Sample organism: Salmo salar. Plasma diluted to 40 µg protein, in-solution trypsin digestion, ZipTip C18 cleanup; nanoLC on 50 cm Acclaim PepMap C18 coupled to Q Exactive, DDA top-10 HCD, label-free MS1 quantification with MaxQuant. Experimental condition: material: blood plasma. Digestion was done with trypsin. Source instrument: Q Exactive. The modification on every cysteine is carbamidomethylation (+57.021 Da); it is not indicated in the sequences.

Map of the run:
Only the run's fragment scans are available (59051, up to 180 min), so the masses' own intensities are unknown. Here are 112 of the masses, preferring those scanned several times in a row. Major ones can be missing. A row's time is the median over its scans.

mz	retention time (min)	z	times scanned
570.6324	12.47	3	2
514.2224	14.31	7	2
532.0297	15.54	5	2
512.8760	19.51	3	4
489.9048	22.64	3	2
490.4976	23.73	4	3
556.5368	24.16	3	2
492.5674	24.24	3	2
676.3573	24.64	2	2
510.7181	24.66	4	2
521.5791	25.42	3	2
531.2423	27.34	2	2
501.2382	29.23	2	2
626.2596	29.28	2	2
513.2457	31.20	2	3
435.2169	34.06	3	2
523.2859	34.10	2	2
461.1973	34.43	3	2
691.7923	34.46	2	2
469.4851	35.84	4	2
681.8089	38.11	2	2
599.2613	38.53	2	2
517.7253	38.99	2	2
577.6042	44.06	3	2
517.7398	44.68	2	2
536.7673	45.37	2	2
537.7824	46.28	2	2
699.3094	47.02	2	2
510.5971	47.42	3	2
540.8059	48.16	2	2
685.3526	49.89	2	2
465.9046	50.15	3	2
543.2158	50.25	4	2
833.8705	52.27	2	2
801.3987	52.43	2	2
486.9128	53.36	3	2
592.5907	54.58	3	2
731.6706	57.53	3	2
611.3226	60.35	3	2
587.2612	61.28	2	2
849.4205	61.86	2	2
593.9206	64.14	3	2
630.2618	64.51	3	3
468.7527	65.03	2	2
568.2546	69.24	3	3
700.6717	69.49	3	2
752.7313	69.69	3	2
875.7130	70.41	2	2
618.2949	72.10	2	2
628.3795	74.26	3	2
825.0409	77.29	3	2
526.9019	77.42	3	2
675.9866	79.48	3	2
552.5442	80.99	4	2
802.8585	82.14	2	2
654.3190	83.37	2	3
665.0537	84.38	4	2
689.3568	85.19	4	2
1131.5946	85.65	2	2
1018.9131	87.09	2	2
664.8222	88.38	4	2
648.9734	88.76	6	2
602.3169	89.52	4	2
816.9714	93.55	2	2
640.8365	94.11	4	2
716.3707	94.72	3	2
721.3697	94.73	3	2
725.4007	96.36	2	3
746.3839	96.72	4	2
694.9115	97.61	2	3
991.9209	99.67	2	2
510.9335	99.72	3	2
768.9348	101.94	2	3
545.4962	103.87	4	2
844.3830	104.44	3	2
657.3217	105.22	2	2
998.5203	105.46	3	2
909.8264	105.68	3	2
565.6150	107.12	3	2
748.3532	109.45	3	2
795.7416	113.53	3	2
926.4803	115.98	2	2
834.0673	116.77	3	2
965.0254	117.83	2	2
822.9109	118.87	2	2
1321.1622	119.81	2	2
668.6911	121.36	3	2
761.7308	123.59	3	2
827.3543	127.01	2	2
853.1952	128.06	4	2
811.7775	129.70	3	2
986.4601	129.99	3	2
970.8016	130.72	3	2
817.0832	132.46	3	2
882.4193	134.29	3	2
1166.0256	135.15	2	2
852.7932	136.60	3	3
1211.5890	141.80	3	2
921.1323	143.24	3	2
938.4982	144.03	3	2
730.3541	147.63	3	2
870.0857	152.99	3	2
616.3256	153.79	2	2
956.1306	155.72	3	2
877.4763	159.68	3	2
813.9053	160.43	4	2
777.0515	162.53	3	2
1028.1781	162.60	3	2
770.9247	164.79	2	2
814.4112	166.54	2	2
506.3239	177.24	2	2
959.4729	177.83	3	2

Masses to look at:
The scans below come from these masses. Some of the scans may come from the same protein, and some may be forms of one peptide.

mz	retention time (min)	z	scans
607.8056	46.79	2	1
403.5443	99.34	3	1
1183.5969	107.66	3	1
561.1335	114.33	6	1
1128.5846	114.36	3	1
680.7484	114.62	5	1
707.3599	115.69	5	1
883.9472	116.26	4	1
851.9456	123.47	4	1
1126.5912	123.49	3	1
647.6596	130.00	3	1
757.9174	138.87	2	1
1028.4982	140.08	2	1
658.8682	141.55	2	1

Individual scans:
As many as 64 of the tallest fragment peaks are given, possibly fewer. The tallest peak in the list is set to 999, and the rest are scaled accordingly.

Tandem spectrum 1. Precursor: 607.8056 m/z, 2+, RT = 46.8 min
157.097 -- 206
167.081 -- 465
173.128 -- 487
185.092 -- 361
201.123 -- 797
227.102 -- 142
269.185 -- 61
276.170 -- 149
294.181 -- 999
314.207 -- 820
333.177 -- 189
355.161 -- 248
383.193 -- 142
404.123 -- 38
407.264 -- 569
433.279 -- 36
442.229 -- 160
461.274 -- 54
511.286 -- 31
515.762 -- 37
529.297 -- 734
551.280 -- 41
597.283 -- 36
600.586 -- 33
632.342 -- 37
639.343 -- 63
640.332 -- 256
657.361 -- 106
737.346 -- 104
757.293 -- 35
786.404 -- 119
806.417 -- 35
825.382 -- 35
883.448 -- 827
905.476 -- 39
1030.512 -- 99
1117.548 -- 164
What each peak is:
a2	157.097
b2-18	167.081
b2	185.092
internal PE	227.102
y3	333.177
internal PEQ	355.161
internal PVGE	383.193
y8^2	442.229
y5-18	511.286
y9^2	515.762
y5	529.297
internal PEQPV	551.280
y6-18	639.343
y6-17	640.332
y6	657.361
y7	786.404
y8	883.448
y9	1030.512
y10	1117.548
Best hit: PSFPEQPVGEK - 0.99
Source protein: Fetuin B (fetub, A0A1S3KK24)

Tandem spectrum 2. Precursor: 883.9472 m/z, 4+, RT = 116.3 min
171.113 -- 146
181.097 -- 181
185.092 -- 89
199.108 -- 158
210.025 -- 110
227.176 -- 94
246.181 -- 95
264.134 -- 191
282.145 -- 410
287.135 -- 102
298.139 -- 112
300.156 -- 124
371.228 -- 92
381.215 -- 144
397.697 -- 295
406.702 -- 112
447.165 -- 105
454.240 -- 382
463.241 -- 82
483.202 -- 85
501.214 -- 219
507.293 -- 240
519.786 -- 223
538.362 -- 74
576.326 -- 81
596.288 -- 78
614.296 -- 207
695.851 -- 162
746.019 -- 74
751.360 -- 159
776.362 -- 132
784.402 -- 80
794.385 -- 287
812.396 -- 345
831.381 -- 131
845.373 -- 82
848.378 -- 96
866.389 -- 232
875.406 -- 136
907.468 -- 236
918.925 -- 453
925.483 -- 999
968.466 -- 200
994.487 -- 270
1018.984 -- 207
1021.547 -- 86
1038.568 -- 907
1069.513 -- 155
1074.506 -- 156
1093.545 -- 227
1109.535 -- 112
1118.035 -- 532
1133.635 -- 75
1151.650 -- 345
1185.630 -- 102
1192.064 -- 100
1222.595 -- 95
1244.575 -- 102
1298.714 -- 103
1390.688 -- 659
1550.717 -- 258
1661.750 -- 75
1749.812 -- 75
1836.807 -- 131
What each peak is:
internal PT-28	171.113
internal PT-18	181.097
internal PT	199.108
internal IL	227.176
y2	246.181
internal PTT-18	282.145
internal SAQ	287.135
internal PAE	298.139
internal PTT	300.156
internal SAQC	447.165
internal PGMSQ	501.214
y4	507.293
internal PTILL	538.362
b6-18	596.288
b6	614.296
y12^2	695.851
y6	751.360
a8	784.402
b8-18	794.385
b8	812.396
y14-17^2	831.381
y7-18	848.378
y7	866.389
y15^2	875.406
b9-18	907.468
y16^2	918.925
b9	925.483
y17^2	968.466
y8	994.487
y18^2	1018.984
b10-17	1021.547
b10	1038.568
y19^2	1069.513
y9	1093.545
y20^2	1118.035
b11-18	1133.635
b11	1151.650
y10	1222.595
b12	1298.714
y12	1390.688
y13	1550.717
y14-17	1661.750
y15	1749.812
Best hit: IPGMSQPTILLFPTTVSAQCPAEVKDEDNFVK - 0.98
Source protein: Fetuin B (fetub, A0A1S3KK24)

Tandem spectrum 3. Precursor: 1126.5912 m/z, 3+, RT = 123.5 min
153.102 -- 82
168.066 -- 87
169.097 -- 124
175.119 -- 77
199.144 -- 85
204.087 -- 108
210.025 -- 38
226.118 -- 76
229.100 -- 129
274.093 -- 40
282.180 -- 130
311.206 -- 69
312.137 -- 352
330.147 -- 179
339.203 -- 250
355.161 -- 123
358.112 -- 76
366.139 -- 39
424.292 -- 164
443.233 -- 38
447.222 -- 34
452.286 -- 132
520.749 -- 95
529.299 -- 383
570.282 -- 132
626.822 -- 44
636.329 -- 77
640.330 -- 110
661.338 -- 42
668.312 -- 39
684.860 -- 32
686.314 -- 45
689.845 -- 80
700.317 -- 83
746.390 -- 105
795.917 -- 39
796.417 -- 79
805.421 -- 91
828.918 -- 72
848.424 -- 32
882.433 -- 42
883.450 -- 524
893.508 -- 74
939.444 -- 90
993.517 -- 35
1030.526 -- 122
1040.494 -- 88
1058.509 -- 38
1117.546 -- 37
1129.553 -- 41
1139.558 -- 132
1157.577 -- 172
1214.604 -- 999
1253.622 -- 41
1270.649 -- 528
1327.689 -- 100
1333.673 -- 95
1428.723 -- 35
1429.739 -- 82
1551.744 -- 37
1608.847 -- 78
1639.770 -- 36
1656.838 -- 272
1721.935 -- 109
What each peak is:
internal PA	169.097
internal PQ	226.118
b4-18^2	229.100
internal LPA	282.180
internal PMT-18	312.137
internal PMT	330.147
internal PALG	339.203
internal PEQ	355.161
internal LPMT	443.233
internal PALGL	452.286
b10-18^2	520.749
y5	529.299
b11-18^2	570.282
b12-18^2	626.822
y6-17	640.330
internal PSFPEQ	686.314
b6	700.317
b16-18^2	795.917
b16-17^2	796.417
y15^2	828.918
y8	883.450
b9-18	939.444
y9	1030.526
b10-18	1040.494
b10	1058.509
y10	1117.546
b11-18	1139.558
b11	1157.577
y11	1214.604
b12-17	1253.622
b12	1270.649
y12	1327.689
y13	1428.723
b16	1608.847
y15	1656.838
b17	1721.935
Best hit: SH[+15.9949]HPPQGTVTVLPALGLPMTLPSFPEQPVGEK - 0.10; or SHH[+15.9949]PPQGTVTVLPALGLPMTLPSFPEQPVGEK - 0.10; or SHHP[+15.9949]PQGTVTVLPALGLPMTLPSFPEQPVGEK - 0.10; or SHHPP[+15.9949]QGTVTVLPALGLPMTLPSFPEQPVGEK - 0.10
The site of the modification is ambiguous.
Source protein: Fetuin B (fetub, A0A1S3KK24), if the peptide is right

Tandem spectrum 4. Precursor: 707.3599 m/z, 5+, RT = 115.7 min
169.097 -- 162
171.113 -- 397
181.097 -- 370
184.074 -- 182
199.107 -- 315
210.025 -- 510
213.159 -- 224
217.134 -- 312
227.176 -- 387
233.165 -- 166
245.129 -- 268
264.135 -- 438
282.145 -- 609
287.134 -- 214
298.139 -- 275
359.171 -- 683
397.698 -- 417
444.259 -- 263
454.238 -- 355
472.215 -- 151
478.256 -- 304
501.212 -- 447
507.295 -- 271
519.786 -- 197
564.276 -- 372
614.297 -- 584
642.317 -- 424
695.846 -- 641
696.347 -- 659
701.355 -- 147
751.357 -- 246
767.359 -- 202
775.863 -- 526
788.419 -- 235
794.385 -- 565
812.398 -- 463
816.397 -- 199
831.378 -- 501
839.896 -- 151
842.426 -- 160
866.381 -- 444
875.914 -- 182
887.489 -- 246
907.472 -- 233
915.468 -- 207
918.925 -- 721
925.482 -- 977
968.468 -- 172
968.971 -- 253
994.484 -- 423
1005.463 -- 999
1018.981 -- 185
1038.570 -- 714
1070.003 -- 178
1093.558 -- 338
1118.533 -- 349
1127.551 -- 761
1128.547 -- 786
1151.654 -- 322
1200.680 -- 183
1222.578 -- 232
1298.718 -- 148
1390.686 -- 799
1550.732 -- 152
Same neutral mass as scan 2, at another charge. Shared peaks include scan 2's y9, y10, y12, y12^2, y13, y16^2, y17^2 and y18^2.
What each peak is:
internal PA	169.097
internal PT-28	171.113
internal PT-18	181.097
internal PT	199.107
internal FP-28	217.134
internal IL	227.176
internal FP	245.129
internal SAQ	287.134
internal PAE	298.139
internal PGMSQ	501.212
y4	507.295
b6	614.297
y12^2	695.846
y12^2 13C	696.347
y6	751.357
y13-17^2	767.359
y13^2	775.863
b8-18	794.385
b8	812.398
y14-17^2	831.378
y14^2	839.896
y7	866.381
b9-18	907.472
y16^2	918.925
b9	925.482
y17^2	968.468
y17^2 13C	968.971
y8	994.484
y18^2	1018.981
b10	1038.570
y9	1093.558
b11	1151.654
y10	1222.578
b12	1298.718
y12	1390.686
y13	1550.732
Best hit: IPGMSQPTILLFPTTVSAQCPAEVKDEDNFVK - 0.98
Source protein: Fetuin B (fetub, A0A1S3KK24)

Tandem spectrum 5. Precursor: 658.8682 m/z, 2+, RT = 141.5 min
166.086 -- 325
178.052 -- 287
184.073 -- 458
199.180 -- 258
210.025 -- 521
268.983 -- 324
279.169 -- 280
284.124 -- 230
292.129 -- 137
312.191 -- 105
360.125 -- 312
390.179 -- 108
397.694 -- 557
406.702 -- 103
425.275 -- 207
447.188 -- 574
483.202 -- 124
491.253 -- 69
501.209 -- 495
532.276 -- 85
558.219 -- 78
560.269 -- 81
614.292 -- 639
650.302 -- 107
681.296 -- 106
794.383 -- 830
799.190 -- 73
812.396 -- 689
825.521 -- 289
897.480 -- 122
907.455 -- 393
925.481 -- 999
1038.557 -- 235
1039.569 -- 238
Against scan 2, this peptide measures about 2216.04 Da lighter. Recurring here: that scan's b6, b8, b9 and b10.
What each peak is:
y1	166.086
y2	279.169
internal PTI	312.191
internal PTIL	425.275
internal PGMSQ	501.209
b6	614.292
b8-18	794.383
b8	812.396
a9	897.480
b9	925.481
b10	1038.557
b10 13C	1039.569
Best hit: IPGMSQPTILLF - 0.90
Source protein: Fetuin B (fetub, A0A1S3KK24)

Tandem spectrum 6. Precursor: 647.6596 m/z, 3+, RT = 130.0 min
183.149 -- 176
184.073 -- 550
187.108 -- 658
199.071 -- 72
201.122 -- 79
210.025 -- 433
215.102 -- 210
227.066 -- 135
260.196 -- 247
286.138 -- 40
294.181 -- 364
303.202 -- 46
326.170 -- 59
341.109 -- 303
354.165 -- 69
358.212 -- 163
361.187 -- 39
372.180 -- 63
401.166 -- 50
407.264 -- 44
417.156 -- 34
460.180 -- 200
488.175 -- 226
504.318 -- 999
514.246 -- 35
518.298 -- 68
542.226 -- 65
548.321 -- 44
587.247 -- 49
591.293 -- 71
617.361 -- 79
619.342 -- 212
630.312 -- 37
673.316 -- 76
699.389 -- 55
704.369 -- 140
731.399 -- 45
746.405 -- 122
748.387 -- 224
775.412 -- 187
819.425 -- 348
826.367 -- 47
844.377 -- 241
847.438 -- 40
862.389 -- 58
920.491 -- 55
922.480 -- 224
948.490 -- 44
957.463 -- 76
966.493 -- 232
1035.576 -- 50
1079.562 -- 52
What each peak is:
b2-18	227.066
y2	294.181
internal DPL	326.170
b3-18	341.109
internal PLF	358.212
internal NFV	361.187
y3	407.264
b4-18	488.175
y4	504.318
internal KELF	518.298
b5-18	587.247
y5	619.342
y6	748.387
y7	819.425
b7-18	844.377
b7	862.389
y8-18	948.490
b8-18	957.463
y8	966.493
Best hit: EDNFVKELFAEDPLFK - 0.99
Source protein: Fetuin B (fetub, A0A1S3KK24)

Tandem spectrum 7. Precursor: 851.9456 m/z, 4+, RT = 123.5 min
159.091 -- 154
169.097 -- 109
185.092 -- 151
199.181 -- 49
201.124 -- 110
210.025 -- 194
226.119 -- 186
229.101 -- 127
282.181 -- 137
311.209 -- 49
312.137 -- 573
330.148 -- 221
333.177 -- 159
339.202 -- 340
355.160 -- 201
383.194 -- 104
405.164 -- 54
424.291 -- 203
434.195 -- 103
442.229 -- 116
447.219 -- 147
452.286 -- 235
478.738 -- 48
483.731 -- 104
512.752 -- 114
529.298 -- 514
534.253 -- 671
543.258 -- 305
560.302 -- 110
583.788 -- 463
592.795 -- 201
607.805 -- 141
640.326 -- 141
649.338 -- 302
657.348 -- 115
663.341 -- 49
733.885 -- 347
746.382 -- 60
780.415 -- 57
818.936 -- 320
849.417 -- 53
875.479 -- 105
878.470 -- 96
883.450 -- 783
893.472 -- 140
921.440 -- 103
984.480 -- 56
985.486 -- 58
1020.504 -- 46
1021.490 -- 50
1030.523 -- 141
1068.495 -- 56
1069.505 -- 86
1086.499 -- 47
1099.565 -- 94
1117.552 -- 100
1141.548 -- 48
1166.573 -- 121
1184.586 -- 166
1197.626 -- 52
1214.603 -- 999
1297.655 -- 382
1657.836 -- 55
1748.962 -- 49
What each peak is:
internal PA	169.097
internal PS	185.092
internal TV	201.124
internal PQ	226.119
internal PM	229.101
internal LPA	282.181
internal PMT-18	312.137
internal PMT	330.148
y3	333.177
internal PALG	339.202
b6-18^2	355.160
internal PVGE	383.194
b3	405.164
b8-18^2	434.195
y8^2	442.229
internal PALGL	452.286
b9-18^2	483.731
y5	529.298
b10-18^2	534.253
b10^2	543.258
b11-18^2	583.788
b11^2	592.795
y11^2	607.805
y6-17	640.326
b12^2	649.338
y6	657.348
y8	883.450
b9	984.480
b9 13C	985.486
y9	1030.523
b10-17	1068.495
y10	1117.552
b11-18	1166.573
b11	1184.586
y11	1214.603
b12	1297.655
b17	1748.962
Best hit: [+43.0058]-SHHPPQGTVTVLPALGLPMTLPSFPEQPVGEK - 0.25
Source protein: Fetuin B (fetub, A0A1S3KK24), if the peptide is right

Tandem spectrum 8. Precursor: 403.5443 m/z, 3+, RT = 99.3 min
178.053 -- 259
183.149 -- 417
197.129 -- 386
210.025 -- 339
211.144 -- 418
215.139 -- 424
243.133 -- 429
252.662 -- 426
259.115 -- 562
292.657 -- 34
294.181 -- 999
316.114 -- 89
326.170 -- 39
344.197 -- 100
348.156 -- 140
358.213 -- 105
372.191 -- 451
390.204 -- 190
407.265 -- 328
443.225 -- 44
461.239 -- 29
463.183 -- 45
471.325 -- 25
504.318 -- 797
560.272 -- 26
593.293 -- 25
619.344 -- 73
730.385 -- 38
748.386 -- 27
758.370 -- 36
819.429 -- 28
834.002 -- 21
Compared with scan 6, this peptide measures about 732.35 Da lighter. Shared peaks include that scan's y2, y3, y4, y5, y6 and y7.
What each peak is:
internal PL-28	183.149
internal PL	211.144
a2	215.139
b2	243.133
y4^2	252.662
y2	294.181
internal AED	316.114
internal DPL	326.170
internal FAE	348.156
internal PLF	358.213
b3-18	372.191
b3	390.204
y3	407.265
b4-18	443.225
b4	461.239
internal FAED	463.183
y4	504.318
y5	619.344
y6	748.386
y7	819.429
Best hit: ELFAEDPLFK - 0.99
Source protein: Fetuin B (fetub, A0A1S3KK24)

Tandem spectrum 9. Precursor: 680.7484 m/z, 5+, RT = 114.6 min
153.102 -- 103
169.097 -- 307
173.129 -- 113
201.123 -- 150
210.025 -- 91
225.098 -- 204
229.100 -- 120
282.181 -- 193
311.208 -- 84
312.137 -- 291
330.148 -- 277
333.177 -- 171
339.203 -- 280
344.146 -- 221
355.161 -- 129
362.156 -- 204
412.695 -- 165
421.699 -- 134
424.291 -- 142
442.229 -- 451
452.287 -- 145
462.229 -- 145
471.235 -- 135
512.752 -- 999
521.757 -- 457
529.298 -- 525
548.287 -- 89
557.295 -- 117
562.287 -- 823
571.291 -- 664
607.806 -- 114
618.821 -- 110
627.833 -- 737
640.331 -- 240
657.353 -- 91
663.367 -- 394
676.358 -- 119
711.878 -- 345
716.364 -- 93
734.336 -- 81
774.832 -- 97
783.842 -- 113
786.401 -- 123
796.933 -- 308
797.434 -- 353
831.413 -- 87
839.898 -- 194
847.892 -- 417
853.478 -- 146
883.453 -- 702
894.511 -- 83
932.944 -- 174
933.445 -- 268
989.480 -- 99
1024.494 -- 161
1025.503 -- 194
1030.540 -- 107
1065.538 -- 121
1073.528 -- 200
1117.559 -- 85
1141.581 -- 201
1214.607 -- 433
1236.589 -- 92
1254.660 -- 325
What each peak is: no assignments
Best hit: no reliable match

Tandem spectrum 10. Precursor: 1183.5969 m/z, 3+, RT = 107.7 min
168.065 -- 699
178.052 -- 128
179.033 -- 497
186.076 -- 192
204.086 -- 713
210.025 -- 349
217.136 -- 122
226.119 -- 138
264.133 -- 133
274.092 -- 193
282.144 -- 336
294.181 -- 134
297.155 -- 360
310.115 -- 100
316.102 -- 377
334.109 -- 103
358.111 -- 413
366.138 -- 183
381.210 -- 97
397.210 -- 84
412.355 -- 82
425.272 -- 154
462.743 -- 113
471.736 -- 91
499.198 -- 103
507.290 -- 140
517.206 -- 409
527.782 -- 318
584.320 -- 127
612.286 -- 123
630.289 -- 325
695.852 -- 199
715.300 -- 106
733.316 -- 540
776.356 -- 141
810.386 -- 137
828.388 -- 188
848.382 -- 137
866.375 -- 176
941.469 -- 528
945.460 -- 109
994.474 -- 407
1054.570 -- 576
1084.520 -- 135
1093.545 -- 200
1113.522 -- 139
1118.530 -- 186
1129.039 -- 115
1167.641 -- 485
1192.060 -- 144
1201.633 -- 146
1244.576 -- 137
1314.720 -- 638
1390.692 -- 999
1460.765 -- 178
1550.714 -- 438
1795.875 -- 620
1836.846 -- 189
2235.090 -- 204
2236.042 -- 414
Relative to scan 4, this peptide measures about 16.01 Da heavier. Recurring here: that scan's y4, y7, y8, y9, y12, y12^2 and y13. Shifted by that mass: that scan's b6 to 630.289, b8 to 828.388, b9 to 941.469, b10 to 1054.570, b11 to 1167.641.
What each peak is:
internal PAEV	397.210
internal PTIL	425.272
y4	507.290
internal PGM[+15.9949]SQ	517.206
b6-18	612.286
b6	630.289
y12^2	695.852
b8-18	810.386
b8	828.388
y7-18	848.382
y7	866.375
b9	941.469
y8	994.474
b10	1054.570
y9	1093.545
b11	1167.641
b12	1314.720
y12	1390.692
y13	1550.714
y16	1836.846
y20	2235.090
Best hit: IPGM[+15.9949]SQPTILLFPTTVSAQCPAEVKDEDNFVK - 0.85
Source protein: Fetuin B (fetub, A0A1S3KK24)

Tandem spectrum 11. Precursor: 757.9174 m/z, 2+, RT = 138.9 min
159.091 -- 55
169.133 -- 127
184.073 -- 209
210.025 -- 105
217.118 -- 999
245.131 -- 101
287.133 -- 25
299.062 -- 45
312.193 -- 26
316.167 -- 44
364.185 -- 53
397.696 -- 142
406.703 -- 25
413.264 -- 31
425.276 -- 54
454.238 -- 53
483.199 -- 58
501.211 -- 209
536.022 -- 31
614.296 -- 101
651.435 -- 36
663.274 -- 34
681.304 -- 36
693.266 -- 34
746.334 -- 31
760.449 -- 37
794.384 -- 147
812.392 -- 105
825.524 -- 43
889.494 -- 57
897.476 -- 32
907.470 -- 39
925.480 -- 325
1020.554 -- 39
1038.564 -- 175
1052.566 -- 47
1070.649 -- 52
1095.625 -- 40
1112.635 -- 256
Against scan 5, this peptide measures about 198.10 Da heavier. The peaks in common include that scan's b6, b8, b9 and b10. Moved by the same mass: that scan's y1 to 364.185 (y3 here).
What each peak is:
y2	217.118
internal PTI	312.193
y3	364.185
internal PTIL	425.276
internal PGMSQ	501.211
b6	614.296
b8-18	794.384
b8	812.392
b9-18	907.470
b9	925.480
b10-18	1020.554
b10	1038.564
Best hit: IPGMSQPTILLFPT - 0.90
Source protein: Fetuin B (fetub, A0A1S3KK24)

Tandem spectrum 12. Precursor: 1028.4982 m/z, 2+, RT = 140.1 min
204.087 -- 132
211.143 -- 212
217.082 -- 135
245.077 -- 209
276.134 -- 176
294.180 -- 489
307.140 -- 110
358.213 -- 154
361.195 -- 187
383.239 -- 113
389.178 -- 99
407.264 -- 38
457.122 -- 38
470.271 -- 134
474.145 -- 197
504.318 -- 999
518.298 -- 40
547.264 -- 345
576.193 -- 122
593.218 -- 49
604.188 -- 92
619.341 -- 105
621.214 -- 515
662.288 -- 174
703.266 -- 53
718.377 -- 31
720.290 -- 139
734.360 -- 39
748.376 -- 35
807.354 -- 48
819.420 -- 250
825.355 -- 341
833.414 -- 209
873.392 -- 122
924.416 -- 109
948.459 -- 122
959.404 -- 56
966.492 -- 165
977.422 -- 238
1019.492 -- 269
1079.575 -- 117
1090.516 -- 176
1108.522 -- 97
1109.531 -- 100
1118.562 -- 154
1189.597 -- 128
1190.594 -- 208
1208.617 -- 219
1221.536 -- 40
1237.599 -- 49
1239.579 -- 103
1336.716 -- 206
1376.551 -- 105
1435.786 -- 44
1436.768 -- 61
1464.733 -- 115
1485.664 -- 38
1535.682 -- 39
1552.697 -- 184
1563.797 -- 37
Compared with scan 6, the neutral mass is about 115.02 Da heavier. Recurring here: scan 6's y2, y3, y4, y5, y6, y7 and y8. Shifted by that mass: that scan's b7 to 977.422 (b8 here).
What each peak is:
internal PL	211.143
a2	217.082
b2	245.077
y2	294.180
internal PLF	358.213
y3	407.264
b4-17	457.122
b4	474.145
y4	504.318
internal KELF	518.298
a5	593.218
b5-17	604.188
y5	619.341
b5	621.214
b6-17	703.266
b6	720.290
y6	748.376
y7	819.420
b14^2	825.355
b15-17^2	873.392
b8-18	959.404
y8	966.492
b8	977.422
prec-18^2	1019.492
y9	1079.575
b9	1090.516
y10-18	1190.594
y10	1208.617
y11	1336.716
y12	1435.786
b13	1552.697
Best hit: DEDNFVKELFAEDPLFK - 0.99
Source protein: Fetuin B (fetub, A0A1S3KK24)

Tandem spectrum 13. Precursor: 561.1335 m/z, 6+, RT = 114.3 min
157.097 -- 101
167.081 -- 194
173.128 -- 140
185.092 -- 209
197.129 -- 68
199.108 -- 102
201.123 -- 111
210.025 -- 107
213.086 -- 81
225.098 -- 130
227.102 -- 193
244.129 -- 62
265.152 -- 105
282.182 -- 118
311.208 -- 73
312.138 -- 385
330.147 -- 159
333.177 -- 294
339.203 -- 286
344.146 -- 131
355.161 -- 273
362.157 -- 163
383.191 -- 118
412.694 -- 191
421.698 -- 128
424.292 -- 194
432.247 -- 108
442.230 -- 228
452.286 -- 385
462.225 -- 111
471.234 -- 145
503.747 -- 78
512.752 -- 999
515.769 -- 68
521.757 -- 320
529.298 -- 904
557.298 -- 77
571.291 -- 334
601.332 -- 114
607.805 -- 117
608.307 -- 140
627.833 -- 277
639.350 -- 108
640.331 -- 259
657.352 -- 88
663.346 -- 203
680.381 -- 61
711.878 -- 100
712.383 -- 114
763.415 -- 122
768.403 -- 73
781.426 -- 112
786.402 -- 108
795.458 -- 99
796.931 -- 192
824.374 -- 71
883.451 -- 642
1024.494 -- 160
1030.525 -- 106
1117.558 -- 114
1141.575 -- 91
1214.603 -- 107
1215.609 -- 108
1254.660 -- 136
Relative to scan 1, this peptide measures about 2147.16 Da heavier. Shared peaks include scan 1's y5, y6, y7, y8, y8^2, y9, y9^2 and y10.
What each peak is:
internal VG	157.097
internal PS-18	167.081
internal TV-28	173.128
internal PS	185.092
internal PV	197.129
internal PE-28	199.108
internal TV	201.123
b2	225.098
internal PE	227.102
y5^2	265.152
internal LPA	282.182
internal PMT-18	312.138
internal PMT	330.147
y3	333.177
internal PALG	339.203
b3-18	344.146
internal PEQ	355.161
b3	362.157
internal PVGE	383.191
b8-18^2	412.694
b8^2	421.698
y4	432.247
y8^2	442.230
internal PALGL	452.286
b9-18^2	462.225
b9^2	471.234
b10-18^2	512.752
y9^2	515.769
b10^2	521.757
y5	529.298
b11^2	571.291
y11^2	607.805
internal PEQPVG	608.307
b12^2	627.833
y6-18	639.350
y6-17	640.331
y6	657.352
b14^2	711.878
b14^2 13C	712.383
y7	786.402
b16^2	796.931
b8-18	824.374
y8	883.451
b10-18	1024.494
y9	1030.525
y10	1117.558
b11	1141.575
y11	1214.603
y11 13C	1215.609
b12	1254.660
Best hit: SHHPPQGTVTVLPALGLPMTLPSFPEQPVGEK - 0.99
Source protein: Fetuin B (fetub, A0A1S3KK24)

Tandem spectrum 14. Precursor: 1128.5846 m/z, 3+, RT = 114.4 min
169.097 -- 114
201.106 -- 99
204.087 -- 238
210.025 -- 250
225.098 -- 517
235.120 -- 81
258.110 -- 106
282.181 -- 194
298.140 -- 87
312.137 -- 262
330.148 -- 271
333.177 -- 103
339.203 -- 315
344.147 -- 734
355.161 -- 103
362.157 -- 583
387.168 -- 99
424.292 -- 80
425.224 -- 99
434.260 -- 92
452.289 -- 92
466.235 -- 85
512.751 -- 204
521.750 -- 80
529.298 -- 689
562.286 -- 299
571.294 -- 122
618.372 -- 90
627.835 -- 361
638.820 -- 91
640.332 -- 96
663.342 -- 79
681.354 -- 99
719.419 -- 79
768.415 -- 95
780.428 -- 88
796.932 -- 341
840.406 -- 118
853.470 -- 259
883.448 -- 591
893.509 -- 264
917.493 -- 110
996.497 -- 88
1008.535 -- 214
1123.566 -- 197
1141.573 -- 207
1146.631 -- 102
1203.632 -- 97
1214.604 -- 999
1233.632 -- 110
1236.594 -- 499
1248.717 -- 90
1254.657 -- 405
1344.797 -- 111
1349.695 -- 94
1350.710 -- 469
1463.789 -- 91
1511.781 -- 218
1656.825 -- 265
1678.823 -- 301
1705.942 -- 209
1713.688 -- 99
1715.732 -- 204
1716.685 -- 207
What each peak is:
internal PA	169.097
b2	225.098
internal HP	235.120
internal LPA	282.181
internal PMT-18	312.137
internal PMT	330.148
y3	333.177
internal PALG	339.203
b3-18	344.147
b3	362.157
internal PALGL	452.289
b10-18^2	512.751
b10^2	521.750
y5	529.298
b11-18^2	562.286
b11^2	571.294
b12^2	627.835
y6-17	640.332
b15^2	768.415
b16^2	796.932
b17^2	853.470
b11-18	1123.566
b11	1141.573
y11	1236.594
b12	1254.657
y26^2	1350.710
y29^2	1511.781
y15	1678.823
b17	1705.942
Best hit: SHHPPQGTVTVLPALGLPMTLPSFPEQPVGEK + a sodium ion in place of a proton (+21.982 Da) (site open) - 0.40
Source protein: Fetuin B (fetub, A0A1S3KK24), if the peptide is right

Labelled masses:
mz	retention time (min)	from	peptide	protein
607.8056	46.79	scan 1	PSFPEQPVGEK	fetub
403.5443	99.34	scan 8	ELFAEDPLFK	fetub
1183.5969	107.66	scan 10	IPGM[+15.9949]SQPTILLFPTTVSAQCPAEVKDEDNFVK	fetub
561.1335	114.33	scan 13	SHHPPQGTVTVLPALGLPMTLPSFPEQPVGEK	fetub
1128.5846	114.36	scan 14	SHHPPQGTVTVLPALGLPMTLPSFPEQPVGEK with a sodium ion in place of a proton (+21.982 Da) (unlocalised) (only a guess)	fetub, if the peptide is right
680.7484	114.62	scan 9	unassigned	-
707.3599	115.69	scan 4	IPGMSQPTILLFPTTVSAQCPAEVKDEDNFVK	fetub
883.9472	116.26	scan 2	IPGMSQPTILLFPTTVSAQCPAEVKDEDNFVK	fetub
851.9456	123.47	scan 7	[+43.0058]-SHHPPQGTVTVLPALGLPMTLPSFPEQPVGEK (only a guess)	fetub, if the peptide is right
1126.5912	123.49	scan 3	SH[+15.9949]HPPQGTVTVLPALGLPMTLPSFPEQPVGEK (only a guess)	fetub, if the peptide is right
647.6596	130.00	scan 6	EDNFVKELFAEDPLFK	fetub
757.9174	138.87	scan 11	IPGMSQPTILLFPT	fetub
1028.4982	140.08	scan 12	DEDNFVKELFAEDPLFK	fetub
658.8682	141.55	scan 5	IPGMSQPTILLF	fetub

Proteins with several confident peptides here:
- Scans 1, 2, 4, 5, 6, 8, 10, 11, 12 and 13: 8 peptides of Fetuin B (fetub, A0A1S3KK24). These scans cover residues 428-459 and 471-512 of its 515 residues. Scans 3, 7 and 14 may belong here too.